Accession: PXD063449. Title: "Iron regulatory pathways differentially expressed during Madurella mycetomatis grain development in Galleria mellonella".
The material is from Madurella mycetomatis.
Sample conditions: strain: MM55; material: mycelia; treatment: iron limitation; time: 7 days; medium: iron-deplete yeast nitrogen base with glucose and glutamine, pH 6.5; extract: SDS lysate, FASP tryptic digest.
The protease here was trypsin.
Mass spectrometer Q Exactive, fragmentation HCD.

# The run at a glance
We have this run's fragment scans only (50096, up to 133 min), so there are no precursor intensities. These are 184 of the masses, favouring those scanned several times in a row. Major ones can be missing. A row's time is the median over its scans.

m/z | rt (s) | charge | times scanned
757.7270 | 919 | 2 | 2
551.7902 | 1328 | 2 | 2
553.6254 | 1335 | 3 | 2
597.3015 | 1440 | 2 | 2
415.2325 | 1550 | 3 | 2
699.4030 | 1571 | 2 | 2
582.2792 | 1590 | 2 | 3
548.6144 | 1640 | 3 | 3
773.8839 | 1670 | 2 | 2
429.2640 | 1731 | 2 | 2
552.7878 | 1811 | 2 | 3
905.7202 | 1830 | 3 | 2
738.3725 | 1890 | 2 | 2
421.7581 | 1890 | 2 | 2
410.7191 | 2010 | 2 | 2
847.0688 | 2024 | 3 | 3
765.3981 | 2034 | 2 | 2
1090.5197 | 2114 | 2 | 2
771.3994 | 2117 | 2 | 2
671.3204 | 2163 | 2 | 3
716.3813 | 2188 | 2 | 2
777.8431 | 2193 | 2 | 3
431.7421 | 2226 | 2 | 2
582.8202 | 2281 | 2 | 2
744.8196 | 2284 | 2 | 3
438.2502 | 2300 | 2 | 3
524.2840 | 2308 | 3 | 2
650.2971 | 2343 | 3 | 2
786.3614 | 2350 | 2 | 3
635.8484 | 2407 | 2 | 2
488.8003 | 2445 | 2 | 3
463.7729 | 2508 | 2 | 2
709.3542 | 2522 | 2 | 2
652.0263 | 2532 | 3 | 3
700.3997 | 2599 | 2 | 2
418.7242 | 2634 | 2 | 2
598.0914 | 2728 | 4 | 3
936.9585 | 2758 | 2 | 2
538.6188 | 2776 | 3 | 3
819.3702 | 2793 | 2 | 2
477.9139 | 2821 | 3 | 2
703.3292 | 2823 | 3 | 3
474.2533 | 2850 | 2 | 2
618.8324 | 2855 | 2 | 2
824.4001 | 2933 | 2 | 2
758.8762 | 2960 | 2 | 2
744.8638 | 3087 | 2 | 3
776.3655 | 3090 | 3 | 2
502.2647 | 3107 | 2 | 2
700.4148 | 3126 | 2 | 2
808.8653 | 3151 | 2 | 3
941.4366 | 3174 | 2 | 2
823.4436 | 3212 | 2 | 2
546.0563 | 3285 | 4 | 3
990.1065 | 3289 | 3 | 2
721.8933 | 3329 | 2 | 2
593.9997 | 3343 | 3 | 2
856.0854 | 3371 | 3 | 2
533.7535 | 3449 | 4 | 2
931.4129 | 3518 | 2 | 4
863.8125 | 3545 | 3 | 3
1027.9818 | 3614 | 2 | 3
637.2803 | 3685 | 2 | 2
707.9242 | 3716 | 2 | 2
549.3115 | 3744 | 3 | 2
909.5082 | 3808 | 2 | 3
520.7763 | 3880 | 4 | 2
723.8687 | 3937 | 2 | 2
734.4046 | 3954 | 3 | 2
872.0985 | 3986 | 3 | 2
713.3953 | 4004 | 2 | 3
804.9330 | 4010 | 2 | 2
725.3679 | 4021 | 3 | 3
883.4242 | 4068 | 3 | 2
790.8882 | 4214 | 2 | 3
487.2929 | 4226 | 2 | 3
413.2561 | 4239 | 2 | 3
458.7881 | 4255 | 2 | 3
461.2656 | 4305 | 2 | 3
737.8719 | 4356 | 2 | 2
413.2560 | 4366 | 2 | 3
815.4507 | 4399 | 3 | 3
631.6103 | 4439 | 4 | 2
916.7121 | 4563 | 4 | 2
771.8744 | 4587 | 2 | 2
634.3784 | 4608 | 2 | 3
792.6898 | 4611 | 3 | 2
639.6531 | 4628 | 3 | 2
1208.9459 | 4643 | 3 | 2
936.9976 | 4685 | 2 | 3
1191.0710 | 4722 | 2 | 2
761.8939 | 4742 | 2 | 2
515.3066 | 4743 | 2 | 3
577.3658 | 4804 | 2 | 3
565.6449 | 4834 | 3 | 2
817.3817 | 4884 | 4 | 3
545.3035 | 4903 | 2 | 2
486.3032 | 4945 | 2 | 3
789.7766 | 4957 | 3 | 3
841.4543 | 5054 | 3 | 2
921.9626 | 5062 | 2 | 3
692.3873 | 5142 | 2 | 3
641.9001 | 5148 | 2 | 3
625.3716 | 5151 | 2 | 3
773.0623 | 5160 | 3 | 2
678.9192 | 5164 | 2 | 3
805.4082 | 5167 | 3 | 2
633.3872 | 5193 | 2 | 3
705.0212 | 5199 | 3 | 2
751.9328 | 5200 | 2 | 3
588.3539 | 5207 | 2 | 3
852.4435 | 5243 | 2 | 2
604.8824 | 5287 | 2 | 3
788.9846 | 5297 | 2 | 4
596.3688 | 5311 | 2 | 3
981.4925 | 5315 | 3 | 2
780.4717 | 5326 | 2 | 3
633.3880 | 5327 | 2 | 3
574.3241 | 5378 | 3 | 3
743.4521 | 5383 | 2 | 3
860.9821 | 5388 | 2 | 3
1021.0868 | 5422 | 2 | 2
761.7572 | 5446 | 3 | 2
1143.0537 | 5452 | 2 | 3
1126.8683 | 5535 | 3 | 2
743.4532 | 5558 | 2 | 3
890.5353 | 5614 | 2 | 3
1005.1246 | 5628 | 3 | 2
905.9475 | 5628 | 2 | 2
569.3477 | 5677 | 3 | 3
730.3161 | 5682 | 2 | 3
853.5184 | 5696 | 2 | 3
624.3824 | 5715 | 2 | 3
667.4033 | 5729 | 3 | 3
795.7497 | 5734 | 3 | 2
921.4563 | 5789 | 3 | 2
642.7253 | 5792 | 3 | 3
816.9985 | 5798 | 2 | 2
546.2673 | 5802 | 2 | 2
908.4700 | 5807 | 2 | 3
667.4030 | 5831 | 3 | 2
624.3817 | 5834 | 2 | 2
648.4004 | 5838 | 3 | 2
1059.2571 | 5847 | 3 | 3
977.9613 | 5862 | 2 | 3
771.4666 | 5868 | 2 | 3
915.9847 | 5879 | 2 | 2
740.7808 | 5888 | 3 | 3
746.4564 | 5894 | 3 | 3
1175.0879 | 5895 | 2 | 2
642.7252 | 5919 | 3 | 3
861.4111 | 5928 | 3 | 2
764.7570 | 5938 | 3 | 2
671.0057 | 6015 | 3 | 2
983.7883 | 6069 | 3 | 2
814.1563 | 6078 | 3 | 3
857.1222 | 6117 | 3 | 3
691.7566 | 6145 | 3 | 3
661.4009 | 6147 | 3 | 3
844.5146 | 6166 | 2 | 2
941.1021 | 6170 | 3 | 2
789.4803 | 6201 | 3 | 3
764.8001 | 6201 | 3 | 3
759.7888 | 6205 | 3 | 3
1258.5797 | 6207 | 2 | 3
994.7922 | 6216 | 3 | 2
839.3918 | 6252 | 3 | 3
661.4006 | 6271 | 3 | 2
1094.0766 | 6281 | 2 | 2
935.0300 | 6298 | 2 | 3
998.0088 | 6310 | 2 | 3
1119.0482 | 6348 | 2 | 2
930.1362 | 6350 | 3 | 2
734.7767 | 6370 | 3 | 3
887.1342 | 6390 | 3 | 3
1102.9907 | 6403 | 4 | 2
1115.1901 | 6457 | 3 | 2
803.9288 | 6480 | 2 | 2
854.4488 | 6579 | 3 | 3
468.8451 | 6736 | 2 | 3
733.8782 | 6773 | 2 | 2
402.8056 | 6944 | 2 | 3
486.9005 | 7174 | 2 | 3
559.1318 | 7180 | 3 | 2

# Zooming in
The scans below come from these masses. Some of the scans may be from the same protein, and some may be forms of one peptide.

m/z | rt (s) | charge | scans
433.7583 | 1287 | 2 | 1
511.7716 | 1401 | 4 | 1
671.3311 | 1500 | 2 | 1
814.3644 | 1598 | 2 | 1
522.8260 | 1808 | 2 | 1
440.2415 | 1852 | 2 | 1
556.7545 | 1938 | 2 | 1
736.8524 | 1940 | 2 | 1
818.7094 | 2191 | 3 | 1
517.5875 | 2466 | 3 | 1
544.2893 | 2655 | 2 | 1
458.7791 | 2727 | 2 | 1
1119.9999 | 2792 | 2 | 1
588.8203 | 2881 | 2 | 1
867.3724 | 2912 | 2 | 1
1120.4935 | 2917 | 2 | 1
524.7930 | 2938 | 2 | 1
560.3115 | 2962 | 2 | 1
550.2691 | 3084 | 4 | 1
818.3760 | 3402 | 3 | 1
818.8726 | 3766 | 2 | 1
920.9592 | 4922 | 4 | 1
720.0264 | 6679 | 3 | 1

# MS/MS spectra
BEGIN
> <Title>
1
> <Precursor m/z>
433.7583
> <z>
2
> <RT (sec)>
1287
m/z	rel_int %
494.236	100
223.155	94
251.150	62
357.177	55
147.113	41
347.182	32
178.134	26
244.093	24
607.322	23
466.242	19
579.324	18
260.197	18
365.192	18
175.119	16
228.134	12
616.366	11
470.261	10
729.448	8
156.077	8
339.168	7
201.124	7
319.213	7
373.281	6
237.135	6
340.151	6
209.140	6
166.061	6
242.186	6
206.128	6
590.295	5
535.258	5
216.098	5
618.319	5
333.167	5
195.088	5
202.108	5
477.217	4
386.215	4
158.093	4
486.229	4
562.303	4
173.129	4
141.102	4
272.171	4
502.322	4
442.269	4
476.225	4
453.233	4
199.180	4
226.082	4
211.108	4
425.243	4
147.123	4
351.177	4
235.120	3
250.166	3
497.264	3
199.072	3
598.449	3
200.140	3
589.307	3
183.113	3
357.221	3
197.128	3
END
Suggested sequence: HINELLK, probability 99%
Ions assigned: 147.113: y1, 260.197: y2, 373.281: y3, 502.322: y4, 616.366: y5, 729.448: y6, 251.150: b2, 365.192: b3, 494.236: b4, 607.322: b5, 242.186: y2-H2O, 347.182: b3-H2O, 476.225: b4-H2O, 589.307: b5-H2O, 590.295: b5-NH3, 223.155: a2, 466.242: a4, 579.324: a5, 425.243: precursor-NH3^2, 200.140: int(IN-CO), 216.098: int(NE-CO), 226.082: int(NE-H2O), 228.134: int(IN), 244.093: int(NE), 339.168: int(INE-H2O), 357.177: int(INE), 470.261: int(INEL)

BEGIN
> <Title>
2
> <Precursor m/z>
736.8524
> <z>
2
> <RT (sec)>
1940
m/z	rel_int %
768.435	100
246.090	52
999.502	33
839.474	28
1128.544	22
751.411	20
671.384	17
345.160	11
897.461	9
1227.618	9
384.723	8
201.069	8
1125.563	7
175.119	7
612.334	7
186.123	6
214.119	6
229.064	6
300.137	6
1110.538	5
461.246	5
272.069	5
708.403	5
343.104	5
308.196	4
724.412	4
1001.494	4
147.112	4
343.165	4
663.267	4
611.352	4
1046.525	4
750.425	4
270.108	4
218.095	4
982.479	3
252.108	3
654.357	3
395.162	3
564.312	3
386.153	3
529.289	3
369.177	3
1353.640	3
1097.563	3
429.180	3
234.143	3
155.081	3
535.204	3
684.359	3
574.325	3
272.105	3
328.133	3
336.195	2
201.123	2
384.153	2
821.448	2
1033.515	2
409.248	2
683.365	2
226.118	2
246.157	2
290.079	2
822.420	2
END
Suggested sequence: MNVEC[+57.0215]APPLTNAR, probability 99%
Ions assigned: 175.119: y1, 246.157: y2, 461.246: y4, 574.325: y5, 671.384: y6, 336.195: y6^2, 768.435: y7, 384.723: y7^2, 839.474: y8, 999.502: y9, 1128.544: y10, 1227.618: y11, 246.090: b2, 345.160: b3, 654.357: y6-NH3, 750.425: y7-H2O, 751.411: y7-NH3, 982.479: y9-NH3, 1110.538: y10-H2O, 229.064: b2-NH3, 328.133: b3-NH3, 218.095: a2, 186.123: int(NV-CO), 214.119: int(NV), 272.069: int(EC[+57.0215]-H2O), 290.079: int(EC[+57.0215]), 308.196: int(PPL)

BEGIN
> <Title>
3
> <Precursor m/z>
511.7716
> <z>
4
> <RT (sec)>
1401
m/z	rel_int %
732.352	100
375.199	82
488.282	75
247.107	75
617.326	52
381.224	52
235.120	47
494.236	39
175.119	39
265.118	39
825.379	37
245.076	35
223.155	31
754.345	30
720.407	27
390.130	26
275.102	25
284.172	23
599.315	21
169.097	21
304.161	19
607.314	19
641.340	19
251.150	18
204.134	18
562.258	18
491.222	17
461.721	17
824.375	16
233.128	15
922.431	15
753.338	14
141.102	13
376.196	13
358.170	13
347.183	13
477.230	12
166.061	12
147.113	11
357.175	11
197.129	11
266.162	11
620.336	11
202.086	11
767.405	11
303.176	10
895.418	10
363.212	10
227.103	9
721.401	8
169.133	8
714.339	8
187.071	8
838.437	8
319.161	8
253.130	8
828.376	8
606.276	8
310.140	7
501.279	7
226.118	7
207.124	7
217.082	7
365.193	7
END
Compared with scan 1, the neutral mass is about 1177.56 Da heavier. The peaks in common include that scan's b2, b3, b4, b5 and y1.
Suggested sequence: HINELLKNPETNPYPHK, probability 99%
Ions assigned: 147.113: y1, 284.172: y2, 381.224: y3, 641.340: y5, 251.150: b2, 365.193: b3, 494.236: b4, 607.314: b5, 304.161: b5^2, 720.407: b6, 266.162: y2-H2O, 363.212: y3-H2O, 767.405: y13-NH3^2, 347.183: b3-H2O, 223.155: a2, 357.175: int(INE)

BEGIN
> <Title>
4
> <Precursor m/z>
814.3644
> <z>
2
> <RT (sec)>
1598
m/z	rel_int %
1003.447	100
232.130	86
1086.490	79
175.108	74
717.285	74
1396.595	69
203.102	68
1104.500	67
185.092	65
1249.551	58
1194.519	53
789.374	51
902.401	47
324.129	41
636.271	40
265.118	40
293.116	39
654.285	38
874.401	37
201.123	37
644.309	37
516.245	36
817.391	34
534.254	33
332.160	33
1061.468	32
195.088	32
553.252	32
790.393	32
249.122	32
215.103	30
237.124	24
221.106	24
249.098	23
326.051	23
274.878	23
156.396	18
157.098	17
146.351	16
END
Suggested sequence: TTFTTQHGETYEVN, probability 90%
Ions assigned: 232.130: y2, 203.102: b2, 817.391: b7, 874.401: b8, 1003.447: b9, 1104.500: b10, 1396.595: b12, 215.103: y2-NH3, 185.092: b2-H2O, 332.160: b3-H2O, 534.254: b5-H2O, 1086.490: b10-H2O, 1249.551: b11-H2O, 175.108: a2, 195.088: int(HG), 237.124: int(TY-CO), 249.122: int(TF), 265.118: int(TY), 293.116: int(YE), 324.129: int(HGE)

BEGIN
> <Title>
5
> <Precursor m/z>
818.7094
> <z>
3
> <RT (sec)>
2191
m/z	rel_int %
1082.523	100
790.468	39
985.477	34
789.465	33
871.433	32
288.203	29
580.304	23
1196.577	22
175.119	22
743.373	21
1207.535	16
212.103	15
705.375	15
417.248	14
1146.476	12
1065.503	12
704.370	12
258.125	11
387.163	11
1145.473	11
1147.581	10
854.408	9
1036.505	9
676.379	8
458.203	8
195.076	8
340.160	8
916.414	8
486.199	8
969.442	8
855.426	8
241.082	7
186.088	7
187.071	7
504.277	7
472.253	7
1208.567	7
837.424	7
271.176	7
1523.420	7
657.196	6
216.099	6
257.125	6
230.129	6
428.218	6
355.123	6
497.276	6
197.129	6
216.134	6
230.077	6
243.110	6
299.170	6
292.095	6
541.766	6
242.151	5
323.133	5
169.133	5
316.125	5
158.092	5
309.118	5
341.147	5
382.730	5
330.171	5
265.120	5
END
Suggested sequence: SKNAAGEEENDLNPNQYYEIR, probability 99%
Ions assigned: 175.119: y1, 288.203: y2, 417.248: y3, 580.304: y4, 743.373: y5, 871.433: y6, 985.477: y7, 1082.523: y8, 541.766: y8^2, 1196.577: y9, 216.134: b2, 330.171: b3, 472.253: b5, 916.414: b9, 1145.473: b11, 158.092: y1-NH3, 271.176: y2-NH3, 854.408: y6-NH3, 1065.503: y8-NH3, 186.088: int(NA), 187.071: int(GE), 212.103: int(NP), 230.077: int(ND), 243.110: int(NQ), 257.125: int(NAA), 340.160: int(PNQ), 1146.476: b11 13C

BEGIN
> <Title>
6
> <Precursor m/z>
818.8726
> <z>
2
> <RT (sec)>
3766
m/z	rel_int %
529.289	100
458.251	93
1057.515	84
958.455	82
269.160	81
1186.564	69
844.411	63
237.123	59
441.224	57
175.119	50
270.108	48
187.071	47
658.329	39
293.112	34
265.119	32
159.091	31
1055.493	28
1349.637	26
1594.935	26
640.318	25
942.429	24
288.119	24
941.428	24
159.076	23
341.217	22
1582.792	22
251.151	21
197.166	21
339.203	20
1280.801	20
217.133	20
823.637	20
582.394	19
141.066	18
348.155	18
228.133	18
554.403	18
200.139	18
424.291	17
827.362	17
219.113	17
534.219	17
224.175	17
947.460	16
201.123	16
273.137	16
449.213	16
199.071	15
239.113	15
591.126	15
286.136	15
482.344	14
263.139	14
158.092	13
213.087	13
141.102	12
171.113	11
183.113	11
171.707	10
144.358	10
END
Suggested sequence: GETYEVNWEAPWR, probability 99%
Ions assigned: 175.119: y1, 458.251: y3, 529.289: y4, 658.329: y5, 844.411: y6, 958.455: y7, 1057.515: y8, 1186.564: y9, 1349.637: y10, 187.071: b2, 288.119: b3, 158.092: y1-NH3, 441.224: y3-NH3, 640.318: y5-H2O, 941.428: y7-NH3, 270.108: b3-H2O, 159.076: a2, 237.123: int(TY-CO), 265.119: int(TY), 293.112: int(YE), 159.091: immonium W, 942.429: y7-NH3 13C

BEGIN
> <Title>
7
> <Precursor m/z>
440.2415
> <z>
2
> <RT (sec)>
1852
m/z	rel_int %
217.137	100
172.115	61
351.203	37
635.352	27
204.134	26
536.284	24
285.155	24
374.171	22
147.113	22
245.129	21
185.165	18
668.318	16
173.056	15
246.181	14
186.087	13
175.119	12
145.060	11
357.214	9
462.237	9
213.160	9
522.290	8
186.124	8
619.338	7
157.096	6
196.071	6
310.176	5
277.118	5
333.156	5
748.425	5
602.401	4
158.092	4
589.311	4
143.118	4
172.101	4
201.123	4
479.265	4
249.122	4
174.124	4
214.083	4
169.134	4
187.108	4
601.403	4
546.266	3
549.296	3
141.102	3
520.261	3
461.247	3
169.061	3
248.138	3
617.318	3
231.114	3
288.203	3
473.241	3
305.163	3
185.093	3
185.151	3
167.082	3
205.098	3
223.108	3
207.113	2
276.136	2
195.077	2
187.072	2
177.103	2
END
Suggested sequence: MIVGQFGK, probability 99%
Ions assigned: 147.113: y1, 204.134: y2, 351.203: y3, 479.265: y4, 536.284: y5, 635.352: y6, 245.129: b2, 186.124: y2-H2O, 187.108: y2-NH3, 462.237: y4-NH3, 217.137: a2, 157.096: int(VG), 158.092: int(GQ-CO), 177.103: int(FG-CO), 185.165: int(IV-CO), 186.087: int(GQ), 205.098: int(FG), 213.160: int(IV), 248.138: int(QF-CO), 276.136: int(QF), 285.155: int(VGQ), 333.156: int(GQF)

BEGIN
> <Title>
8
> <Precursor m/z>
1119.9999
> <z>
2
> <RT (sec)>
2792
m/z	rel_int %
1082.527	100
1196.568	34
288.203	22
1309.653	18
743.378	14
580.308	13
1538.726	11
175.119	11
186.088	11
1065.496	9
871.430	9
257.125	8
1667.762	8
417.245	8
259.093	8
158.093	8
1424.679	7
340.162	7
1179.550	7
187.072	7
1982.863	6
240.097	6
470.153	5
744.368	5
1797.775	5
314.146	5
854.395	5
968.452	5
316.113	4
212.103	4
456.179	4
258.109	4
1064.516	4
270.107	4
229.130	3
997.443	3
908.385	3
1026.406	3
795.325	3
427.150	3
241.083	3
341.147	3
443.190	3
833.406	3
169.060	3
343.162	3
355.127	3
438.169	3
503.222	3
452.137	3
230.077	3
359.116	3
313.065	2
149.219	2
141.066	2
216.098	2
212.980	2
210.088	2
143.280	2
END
Compared with scan 5, this peptide measures about 215.12 Da lighter. Shared peaks include that scan's y1, y2, y3, y4, y5, y6, y8 and y9. Shifted by that mass: scan 5's b5 to 257.125 (b3 here).
Suggested sequence: NAAGEEENDLNPNQYYEIR, probability 99%
Ions assigned: 175.119: y1, 288.203: y2, 417.245: y3, 580.308: y4, 743.378: y5, 871.430: y6, 1082.527: y8, 1196.568: y9, 1309.653: y10, 1424.679: y11, 1538.726: y12, 1667.762: y13, 1982.863: y16, 186.088: b2, 257.125: b3, 314.146: b4, 443.190: b5, 968.452: y7-NH3, 1064.516: y8-H2O, 1065.496: y8-NH3, 1179.550: y9-NH3, 169.060: b2-NH3, 240.097: b3-NH3, 1026.406: b10-NH3, 158.093: a2, 229.130: a3, 187.072: int(GE), 212.103: int(NP), 230.077: int(ND), 241.083: int(EE-H2O), 258.109: int(AGE), 259.093: int(EE), 316.113: int(GEE), 340.162: int(PNQ), 343.162: int(NDL), 438.169: int(YYE-H2O), 456.179: int(YYE), 503.222: int(PNQY)

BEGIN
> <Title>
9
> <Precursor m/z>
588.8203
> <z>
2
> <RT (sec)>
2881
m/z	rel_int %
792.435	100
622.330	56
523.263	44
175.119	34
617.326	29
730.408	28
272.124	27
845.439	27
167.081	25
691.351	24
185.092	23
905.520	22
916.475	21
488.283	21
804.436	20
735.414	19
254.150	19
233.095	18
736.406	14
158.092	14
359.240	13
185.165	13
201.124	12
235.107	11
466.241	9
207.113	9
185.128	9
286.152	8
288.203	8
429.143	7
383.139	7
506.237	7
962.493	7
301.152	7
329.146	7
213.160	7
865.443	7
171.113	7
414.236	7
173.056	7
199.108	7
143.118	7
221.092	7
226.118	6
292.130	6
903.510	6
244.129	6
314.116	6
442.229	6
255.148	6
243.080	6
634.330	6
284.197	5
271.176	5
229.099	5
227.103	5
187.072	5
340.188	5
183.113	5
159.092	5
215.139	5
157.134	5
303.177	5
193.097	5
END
Suggested sequence: GDVIGIVGYAGR, probability 99%
Ions assigned: 175.119: y1, 303.177: y3, 466.241: y4, 523.263: y5, 622.330: y6, 735.414: y7, 792.435: y8, 905.520: y9, 173.056: b2, 272.124: b3, 442.229: b5, 158.092: y1-NH3, 286.152: y3-NH3, 506.237: y5-NH3, 244.129: a3, 414.236: a5, 143.118: int(IG-CO), 171.113: int(IG), 185.165: int(VI-CO), 193.097: int(GY-CO), 207.113: int(YA-CO), 213.160: int(VI), 221.092: int(GY), 235.107: int(YA), 284.197: int(IGI), 292.130: int(GYA)
Likely interfering peptide: EMADLEEALR, 2+, precursor 588.78. Ions: 288.203: y2, 359.240: y3, 488.283: y4, 617.326: y5, 730.408: y6, 845.439: y7, 916.475: y8

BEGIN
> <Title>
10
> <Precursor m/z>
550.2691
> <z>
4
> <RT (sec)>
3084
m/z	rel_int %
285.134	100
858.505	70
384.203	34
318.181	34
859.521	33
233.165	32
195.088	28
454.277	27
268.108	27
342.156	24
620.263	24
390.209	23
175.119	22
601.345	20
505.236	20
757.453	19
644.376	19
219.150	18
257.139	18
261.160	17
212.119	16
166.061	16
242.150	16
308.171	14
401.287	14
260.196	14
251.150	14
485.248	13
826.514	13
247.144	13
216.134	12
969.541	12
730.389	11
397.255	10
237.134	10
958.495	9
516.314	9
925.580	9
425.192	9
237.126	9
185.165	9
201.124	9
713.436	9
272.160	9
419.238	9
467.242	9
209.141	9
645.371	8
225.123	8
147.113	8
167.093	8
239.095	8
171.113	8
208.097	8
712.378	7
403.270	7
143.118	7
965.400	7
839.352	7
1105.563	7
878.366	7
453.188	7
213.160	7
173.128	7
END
Suggested sequence: FHVTYDDSKFVEEFGHLK, probability 99%
Ions assigned: 147.113: y1, 260.196: y2, 397.255: y3, 454.277: y4, 601.345: y5, 730.389: y6, 958.495: y8, 1105.563: y9, 285.134: b2, 384.203: b3, 485.248: b4, 878.366: b7, 965.400: b8, 712.378: y6-H2O, 467.242: b4-H2O, 257.139: a2, 308.171: int(GHL), 342.156: int(FGH)
Likely interfering peptide: LQTIQDLIR, 2+, precursor 550.33. Ions: 175.119: y1, 242.150: b2, 401.287: y3, 516.314: y4, 644.376: y5, 757.453: y6, 858.505: y7

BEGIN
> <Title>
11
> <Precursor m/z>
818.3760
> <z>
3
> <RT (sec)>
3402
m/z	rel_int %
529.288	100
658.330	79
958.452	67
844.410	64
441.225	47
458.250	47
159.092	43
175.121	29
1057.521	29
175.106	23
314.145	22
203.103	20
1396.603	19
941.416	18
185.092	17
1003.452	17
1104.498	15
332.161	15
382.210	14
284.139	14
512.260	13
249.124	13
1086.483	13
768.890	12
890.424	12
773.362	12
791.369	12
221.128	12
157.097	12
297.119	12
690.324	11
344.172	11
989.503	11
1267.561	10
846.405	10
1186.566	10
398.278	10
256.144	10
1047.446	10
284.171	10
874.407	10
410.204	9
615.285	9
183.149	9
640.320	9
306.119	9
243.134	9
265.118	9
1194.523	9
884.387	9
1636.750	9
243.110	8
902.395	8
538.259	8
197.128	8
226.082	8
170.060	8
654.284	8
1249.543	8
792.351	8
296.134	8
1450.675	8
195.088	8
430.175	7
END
Relative to scan 6, this peptide measures about 816.38 Da heavier. Shared peaks include scan 6's y1, y3, y4, y5, y6, y7, y8 and y9. Moved by the same mass: that scan's b2 to 1003.452 (b9 here), b3 to 1104.498 (b10 here).
Suggested sequence: TTFTTQHGETYEVNWEAPWR, probability 99%
Ions assigned: 175.121: y1, 458.250: y3, 529.288: y4, 658.330: y5, 844.410: y6, 958.452: y7, 1057.521: y8, 1186.566: y9, 1450.675: y11, 1636.750: y13, 203.103: b2, 874.407: b8, 1003.452: b9, 1104.498: b10, 1267.561: b11, 1396.603: b12, 344.172: y2-NH3, 441.225: y3-NH3, 512.260: y4-NH3, 640.320: y5-H2O, 185.092: b2-H2O, 332.161: b3-H2O, 1086.483: b10-H2O, 1249.543: b11-H2O, 175.106: a2, 846.405: a8, 195.088: int(HG), 221.128: int(TF-CO), 249.124: int(TF), 256.144: int(PW-CO), 265.118: int(TY), 284.139: int(PW), 430.175: int(NWE), 159.092: immonium W

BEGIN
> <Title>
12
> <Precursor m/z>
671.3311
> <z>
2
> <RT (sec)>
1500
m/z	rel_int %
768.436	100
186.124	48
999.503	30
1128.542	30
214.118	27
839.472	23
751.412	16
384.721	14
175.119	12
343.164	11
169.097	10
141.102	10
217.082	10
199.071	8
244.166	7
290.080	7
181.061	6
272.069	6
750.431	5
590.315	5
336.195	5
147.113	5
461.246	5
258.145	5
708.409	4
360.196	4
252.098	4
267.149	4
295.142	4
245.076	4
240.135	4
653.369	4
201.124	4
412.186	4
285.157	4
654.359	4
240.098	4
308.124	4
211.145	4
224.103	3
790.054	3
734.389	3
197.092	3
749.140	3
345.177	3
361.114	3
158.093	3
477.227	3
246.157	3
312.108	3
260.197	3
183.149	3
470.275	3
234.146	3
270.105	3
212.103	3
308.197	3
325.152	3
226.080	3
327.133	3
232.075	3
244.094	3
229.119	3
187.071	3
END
Compared with scan 2, this peptide measures about 131.04 Da lighter. Recurring here: that scan's y2, y4, y6^2, y7, y7^2, y8, y9 and y10. Moved by the same mass: scan 2's b3 to 214.118 (b2 here).
Suggested sequence: NVEC[+57.0215]APPLTNAR, probability 99%
Ions assigned: 175.119: y1, 246.157: y2, 360.196: y3, 461.246: y4, 336.195: y6^2, 768.436: y7, 384.721: y7^2, 839.472: y8, 999.503: y9, 1128.542: y10, 214.118: b2, 343.164: b3, 158.093: y1-NH3, 653.369: y6-H2O, 654.359: y6-NH3, 750.431: y7-H2O, 751.412: y7-NH3, 197.092: b2-NH3, 325.152: b3-H2O, 186.124: a2, 141.102: int(AP-CO), 169.097: int(AP), 183.149: int(PL-CO), 201.124: int(VE-CO), 211.145: int(PL), 229.119: int(VE), 232.075: int(C[+57.0215]A), 272.069: int(EC[+57.0215]-H2O), 290.080: int(EC[+57.0215]), 308.197: int(PPL)

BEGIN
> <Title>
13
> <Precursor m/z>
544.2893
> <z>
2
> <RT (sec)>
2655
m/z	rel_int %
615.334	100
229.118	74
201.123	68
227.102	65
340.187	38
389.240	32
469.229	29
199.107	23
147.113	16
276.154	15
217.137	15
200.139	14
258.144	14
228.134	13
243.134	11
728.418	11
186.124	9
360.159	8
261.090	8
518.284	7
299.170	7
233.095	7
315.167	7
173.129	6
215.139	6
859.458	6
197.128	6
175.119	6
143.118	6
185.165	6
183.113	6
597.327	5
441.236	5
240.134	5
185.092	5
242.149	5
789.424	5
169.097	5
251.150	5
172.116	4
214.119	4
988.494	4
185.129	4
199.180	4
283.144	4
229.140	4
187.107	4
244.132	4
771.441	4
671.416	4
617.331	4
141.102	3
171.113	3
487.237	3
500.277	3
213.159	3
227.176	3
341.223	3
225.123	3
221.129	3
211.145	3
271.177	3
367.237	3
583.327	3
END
Suggested sequence: VEMIPELEK, probability 99%
Ions assigned: 147.113: y1, 276.154: y2, 389.240: y3, 518.284: y4, 615.334: y5, 728.418: y6, 859.458: y7, 988.494: y8, 229.118: b2, 360.159: b3, 258.144: y2-H2O, 500.277: y4-H2O, 597.327: y5-H2O, 299.170: y5-H2O^2, 201.123: a2, 199.107: int(PE-CO), 211.145: int(IP), 215.139: int(EL-CO), 225.123: int(EL-H2O), 227.102: int(PE), 233.095: int(EM-CO), 243.134: int(EL), 261.090: int(EM), 340.187: int(IPE), 469.229: int(PELE)

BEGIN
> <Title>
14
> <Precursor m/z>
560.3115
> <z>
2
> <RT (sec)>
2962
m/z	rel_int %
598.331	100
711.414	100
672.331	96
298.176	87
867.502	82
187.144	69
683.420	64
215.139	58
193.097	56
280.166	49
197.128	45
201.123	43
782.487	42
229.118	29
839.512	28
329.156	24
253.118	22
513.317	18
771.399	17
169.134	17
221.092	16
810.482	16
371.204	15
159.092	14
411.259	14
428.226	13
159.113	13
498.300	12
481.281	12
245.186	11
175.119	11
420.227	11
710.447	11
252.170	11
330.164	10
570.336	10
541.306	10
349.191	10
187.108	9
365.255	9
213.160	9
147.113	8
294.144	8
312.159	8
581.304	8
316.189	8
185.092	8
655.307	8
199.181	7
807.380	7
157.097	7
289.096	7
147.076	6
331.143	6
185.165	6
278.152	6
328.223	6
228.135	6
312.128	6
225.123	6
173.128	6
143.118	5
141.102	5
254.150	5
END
Suggested sequence: RGDVIGIVGYA, probability 99%
Ions assigned: 253.118: y2, 329.156: b3, 428.226: b4, 541.306: b5, 598.331: b6, 711.414: b7, 810.482: b8, 867.502: b9, 312.128: b3-NH3, 581.304: b6-NH3, 513.317: a5, 570.336: a6, 683.420: a7, 782.487: a8, 839.512: a9

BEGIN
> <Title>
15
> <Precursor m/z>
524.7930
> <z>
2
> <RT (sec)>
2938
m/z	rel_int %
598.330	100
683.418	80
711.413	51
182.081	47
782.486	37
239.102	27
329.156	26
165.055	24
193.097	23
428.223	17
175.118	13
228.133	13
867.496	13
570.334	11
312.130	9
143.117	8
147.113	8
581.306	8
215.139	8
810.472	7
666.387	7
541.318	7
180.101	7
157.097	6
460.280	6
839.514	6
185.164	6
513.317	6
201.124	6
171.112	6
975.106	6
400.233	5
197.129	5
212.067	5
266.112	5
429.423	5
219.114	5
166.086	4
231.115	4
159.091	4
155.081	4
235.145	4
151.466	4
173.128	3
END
Compared with scan 14, the neutral mass is about 71.04 Da lighter. Recurring here: that scan's b3, b4, b6, b7, b8 and b9. Shifted by that mass: scan 14's y2 to 182.081 (y1 here).
Suggested sequence: RGDVIGIVGY, probability 99%
Ions assigned: 182.081: y1, 239.102: y2, 329.156: b3, 428.223: b4, 598.330: b6, 711.413: b7, 810.472: b8, 867.496: b9, 312.130: b3-NH3, 581.306: b6-NH3, 570.334: a6, 683.418: a7, 782.486: a8, 143.117: int(IG-CO), 157.097: int(VG), 171.112: int(IG)

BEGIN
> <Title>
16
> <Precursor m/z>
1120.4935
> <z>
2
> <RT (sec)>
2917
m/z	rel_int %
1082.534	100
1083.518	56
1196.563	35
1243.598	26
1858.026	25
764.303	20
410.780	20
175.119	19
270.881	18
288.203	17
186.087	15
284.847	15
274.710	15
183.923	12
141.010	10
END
Against scan 8, the neutral mass is about 0.99 Da heavier. Recurring here: that scan's b2, y1, y2, y8 and y9.
Suggested sequence: NAAGEEEN[+0.9840]DLNPNQYYEIR, probability 55%; alternatively NAAGEEENDLNPNQYYEIR at M+1, probability 20%; alternatively N[+0.9840]AAGEEENDLNPNQYYEIR, probability 5%; alternatively something else, probability 20%
Ions assigned (first sequence): 175.119: y1, 288.203: y2, 1082.534: y8, 1196.563: y9, 186.087: b2

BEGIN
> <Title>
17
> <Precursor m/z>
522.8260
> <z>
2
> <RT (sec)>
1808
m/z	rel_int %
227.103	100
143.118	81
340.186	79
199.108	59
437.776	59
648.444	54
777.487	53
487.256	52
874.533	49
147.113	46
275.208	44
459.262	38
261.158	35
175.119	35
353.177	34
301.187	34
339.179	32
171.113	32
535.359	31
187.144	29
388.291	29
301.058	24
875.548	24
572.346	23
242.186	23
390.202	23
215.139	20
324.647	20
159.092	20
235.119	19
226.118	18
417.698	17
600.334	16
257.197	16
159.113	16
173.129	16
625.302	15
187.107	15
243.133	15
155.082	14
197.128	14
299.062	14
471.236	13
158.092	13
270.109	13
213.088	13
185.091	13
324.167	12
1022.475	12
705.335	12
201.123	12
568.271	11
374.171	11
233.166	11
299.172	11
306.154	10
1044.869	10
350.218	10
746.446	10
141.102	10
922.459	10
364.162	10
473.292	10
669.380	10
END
Suggested sequence: VAPELFLKK, probability 99%
Ions assigned: 147.113: y1, 275.208: y2, 388.291: y3, 535.359: y4, 648.444: y5, 777.487: y6, 874.533: y7, 437.776: y7^2, 473.292: y8^2, 171.113: b2, 257.197: y2-H2O, 143.118: a2, 340.186: int(PEL), 390.202: int(ELF), 487.256: int(PELF)

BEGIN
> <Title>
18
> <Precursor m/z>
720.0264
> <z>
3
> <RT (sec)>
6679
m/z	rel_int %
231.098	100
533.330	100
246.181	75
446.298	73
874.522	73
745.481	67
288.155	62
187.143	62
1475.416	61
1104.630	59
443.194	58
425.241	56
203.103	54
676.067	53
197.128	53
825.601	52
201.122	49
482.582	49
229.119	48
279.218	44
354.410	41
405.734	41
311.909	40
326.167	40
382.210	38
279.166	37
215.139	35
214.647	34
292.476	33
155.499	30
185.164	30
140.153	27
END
Suggested sequence: ADMYDLMTITEELVSSLVK, probability 90%
Ions assigned: 246.181: y2, 446.298: y4, 533.330: y5, 745.481: y7, 874.522: y8, 214.647: y4-H2O^2, 215.139: y4-NH3^2, 288.155: int(SSL)

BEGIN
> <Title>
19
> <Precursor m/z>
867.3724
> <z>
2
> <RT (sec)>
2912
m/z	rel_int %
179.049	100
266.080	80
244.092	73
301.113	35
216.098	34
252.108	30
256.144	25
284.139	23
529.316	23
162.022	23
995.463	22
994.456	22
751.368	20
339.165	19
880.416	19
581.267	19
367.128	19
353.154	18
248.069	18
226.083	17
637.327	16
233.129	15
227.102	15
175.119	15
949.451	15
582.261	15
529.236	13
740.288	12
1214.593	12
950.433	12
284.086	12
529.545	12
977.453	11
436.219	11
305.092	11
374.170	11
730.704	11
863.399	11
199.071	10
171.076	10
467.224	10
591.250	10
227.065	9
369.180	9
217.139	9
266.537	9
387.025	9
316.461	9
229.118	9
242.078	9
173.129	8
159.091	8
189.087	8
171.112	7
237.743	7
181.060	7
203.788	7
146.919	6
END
Suggested sequence: NEGIDLTHNPEFTSC[+57.0215], probability 99%
Ions assigned: 179.049: y1, 266.080: y2, 367.128: y3, 740.288: y6, 244.092: b2, 301.113: b3, 880.416: b8, 994.456: b9, 248.069: y2-H2O, 226.083: b2-H2O, 227.065: b2-NH3, 284.086: b3-NH3, 216.098: a2, 171.076: int(TS-H2O), 171.112: int(GI), 189.087: int(TS), 227.102: int(PE), 229.118: int(ID), 252.108: int(HN), 353.154: int(THN), 374.170: int(PEF), 467.224: int(DLTH), 995.463: b9 13C

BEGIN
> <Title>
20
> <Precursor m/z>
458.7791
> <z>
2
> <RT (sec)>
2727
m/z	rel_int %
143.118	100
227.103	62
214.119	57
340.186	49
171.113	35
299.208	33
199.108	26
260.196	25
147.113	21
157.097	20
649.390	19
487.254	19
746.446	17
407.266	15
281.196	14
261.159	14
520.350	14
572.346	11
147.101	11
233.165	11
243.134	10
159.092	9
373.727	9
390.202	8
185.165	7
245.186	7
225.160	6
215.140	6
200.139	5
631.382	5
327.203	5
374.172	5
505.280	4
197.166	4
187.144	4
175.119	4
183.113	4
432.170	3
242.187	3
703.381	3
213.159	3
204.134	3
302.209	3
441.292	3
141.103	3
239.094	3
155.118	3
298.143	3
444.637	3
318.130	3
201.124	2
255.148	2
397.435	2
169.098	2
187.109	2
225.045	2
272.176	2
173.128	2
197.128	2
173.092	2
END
Against scan 17, this peptide measures about 128.09 Da lighter. Recurring here: scan 17's b2 and y1. Shifted by that mass: that scan's y3 to 260.196 (y2 here), y4 to 407.266 (y3 here), y5 to 520.350 (y4 here), y6 to 649.390 (y5 here), y7 to 746.446 (y6 here).
Suggested sequence: VAPELFLK, probability 99%
Ions assigned: 147.113: y1, 260.196: y2, 407.266: y3, 520.350: y4, 649.390: y5, 746.446: y6, 373.727: y6^2, 171.113: b2, 242.187: y2-H2O, 631.382: y5-H2O, 143.118: a2, 298.143: int(APE), 340.186: int(PEL), 390.202: int(ELF), 487.254: int(PELF)

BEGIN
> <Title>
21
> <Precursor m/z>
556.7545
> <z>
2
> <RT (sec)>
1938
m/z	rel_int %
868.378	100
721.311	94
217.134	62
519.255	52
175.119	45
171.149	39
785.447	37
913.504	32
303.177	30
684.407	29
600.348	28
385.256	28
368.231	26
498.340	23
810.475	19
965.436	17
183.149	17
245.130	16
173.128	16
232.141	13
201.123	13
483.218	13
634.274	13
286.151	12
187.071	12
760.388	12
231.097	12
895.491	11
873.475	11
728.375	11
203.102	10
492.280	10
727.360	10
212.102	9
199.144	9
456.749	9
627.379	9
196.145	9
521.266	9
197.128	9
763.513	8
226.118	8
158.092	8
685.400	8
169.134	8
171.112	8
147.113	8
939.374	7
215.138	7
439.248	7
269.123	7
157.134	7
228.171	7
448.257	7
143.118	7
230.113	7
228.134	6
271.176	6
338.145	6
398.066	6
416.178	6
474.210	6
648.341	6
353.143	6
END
Suggested sequence: FPFSDSEQR, probability 99%
Ions assigned: 175.119: y1, 303.177: y2, 519.255: y4, 634.274: y5, 721.311: y6, 868.378: y7, 965.436: y8, 483.218: y8^2, 245.130: b2, 158.092: y1-NH3, 286.151: y2-NH3, 474.210: y8-H2O^2, 217.134: a2

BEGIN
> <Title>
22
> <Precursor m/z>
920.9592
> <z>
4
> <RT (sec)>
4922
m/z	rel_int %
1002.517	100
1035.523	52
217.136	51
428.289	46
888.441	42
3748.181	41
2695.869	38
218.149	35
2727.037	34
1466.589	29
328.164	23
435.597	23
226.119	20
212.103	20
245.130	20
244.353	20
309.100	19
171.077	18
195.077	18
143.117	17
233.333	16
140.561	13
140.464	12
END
Suggested sequence: MIDKLTGEFIESTC[+57.0215]VNPTFILEHPQMMSPLAK at M+3, probability 60%; alternatively something else, probability 40%
Ions assigned: 218.149: y2, 428.289: y4, 1002.517: y9, 245.130: b2, 888.441: b8, 1035.523: b9, 217.136: a2, 212.103: int(NP), 226.119: int(PQ)

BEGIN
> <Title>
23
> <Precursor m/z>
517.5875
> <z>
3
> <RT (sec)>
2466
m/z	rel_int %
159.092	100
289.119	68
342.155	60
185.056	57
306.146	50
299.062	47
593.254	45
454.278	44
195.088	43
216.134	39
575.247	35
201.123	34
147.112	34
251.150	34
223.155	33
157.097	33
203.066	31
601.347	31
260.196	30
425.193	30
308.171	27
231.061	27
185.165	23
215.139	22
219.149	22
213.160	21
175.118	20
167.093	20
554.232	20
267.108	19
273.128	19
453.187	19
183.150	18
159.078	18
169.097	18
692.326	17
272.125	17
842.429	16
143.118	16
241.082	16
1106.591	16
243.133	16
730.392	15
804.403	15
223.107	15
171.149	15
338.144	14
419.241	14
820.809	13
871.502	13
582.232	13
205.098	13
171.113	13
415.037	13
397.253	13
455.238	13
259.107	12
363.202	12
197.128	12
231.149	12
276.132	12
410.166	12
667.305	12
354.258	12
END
Against scan 10, this peptide measures about 647.31 Da lighter. The peaks in common include that scan's y1, y2, y3, y4, y5 and y6. Moved by the same mass: scan 10's b7 to 231.061 (b2 here).
Suggested sequence: DDSKFVEEFGHLK, probability 99%
Ions assigned: 147.112: y1, 260.196: y2, 397.253: y3, 454.278: y4, 601.347: y5, 730.392: y6, 231.061: b2, 593.254: b5, 692.326: b6, 575.247: b5-H2O, 203.066: a2, 308.171: int(GHL), 342.155: int(FGH), 363.202: int(SKF), 455.238: int(FGHL)

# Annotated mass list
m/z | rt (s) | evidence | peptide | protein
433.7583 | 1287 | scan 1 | HINELLK | Lysine--tRNA ligase (A0A150ASN7)
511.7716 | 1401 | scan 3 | HINELLKNPETNPYPHK | Lysine--tRNA ligase (A0A150ASN7)
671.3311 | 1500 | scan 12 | NVEC[+57.0215]APPLTNAR | Lysine--tRNA ligase (A0A150ASN7)
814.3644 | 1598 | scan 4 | TTFTTQHGETYEVN | Lysine--tRNA ligase (A0A150ASN7)
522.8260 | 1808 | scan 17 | VAPELFLKK | Lysine--tRNA ligase (A0A150ASN7)
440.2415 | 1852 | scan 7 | MIVGQFGK | Lysine--tRNA ligase (A0A150ASN7)
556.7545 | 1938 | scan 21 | FPFSDSEQR | Lysine--tRNA ligase (A0A150ASN7)
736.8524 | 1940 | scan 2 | MNVEC[+57.0215]APPLTNAR | Lysine--tRNA ligase (A0A150ASN7)
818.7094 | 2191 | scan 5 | SKNAAGEEENDLNPNQYYEIR | Lysine--tRNA ligase (A0A150ASN7)
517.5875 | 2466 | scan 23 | DDSKFVEEFGHLK | Lysine--tRNA ligase (A0A150ASN7)
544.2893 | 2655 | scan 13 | VEMIPELEK | Lysine--tRNA ligase (A0A150ASN7)
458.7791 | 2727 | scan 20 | VAPELFLK | Lysine--tRNA ligase (A0A150ASN7)
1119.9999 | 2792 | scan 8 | NAAGEEENDLNPNQYYEIR | Lysine--tRNA ligase (A0A150ASN7)
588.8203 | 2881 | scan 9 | GDVIGIVGYAGR | Lysine--tRNA ligase (A0A150ASN7)
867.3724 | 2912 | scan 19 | NEGIDLTHNPEFTSC[+57.0215] | Lysine--tRNA ligase (A0A150ASN7)
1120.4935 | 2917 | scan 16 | NAAGEEEN[+0.9840]DLNPNQYYEIR (uncertain) | Lysine--tRNA ligase (A0A150ASN7), if the peptide is right
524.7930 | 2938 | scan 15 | RGDVIGIVGY | Lysine--tRNA ligase (A0A150ASN7)
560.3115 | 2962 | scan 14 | RGDVIGIVGYA | Lysine--tRNA ligase (A0A150ASN7)
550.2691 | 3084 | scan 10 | FHVTYDDSKFVEEFGHLK | Lysine--tRNA ligase (A0A150ASN7)
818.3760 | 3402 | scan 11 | TTFTTQHGETYEVNWEAPWR | Lysine--tRNA ligase (A0A150ASN7)
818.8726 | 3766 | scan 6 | GETYEVNWEAPWR | Lysine--tRNA ligase (A0A150ASN7)
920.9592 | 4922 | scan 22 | MIDKLTGEFIESTC[+57.0215]VNPTFILEHPQMMSPLAK at M+3 (uncertain) | Lysine--tRNA ligase (A0A150ASN7), if the peptide is right
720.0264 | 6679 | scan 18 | ADMYDLMTITEELVSSLVK | Lysine--tRNA ligase (A0A150ASN7)

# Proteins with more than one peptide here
- Scans 1, 2, 3, 4, 5, 6, 7, 8, 9, 10, 11, 12, 13, 14, 15, 17, 18, 19, 20, 21 and 23: 21 peptides of Lysine--tRNA ligase (MMYC01_200066, A0A150ASN7). These scans cover residues 60-80, 83-117, 186-198, 235-243, 315-331, 341-355, 362-380, 388-407, 409-417 and 445-457 of its 616 residues. Scans 16 and 22 may belong here too.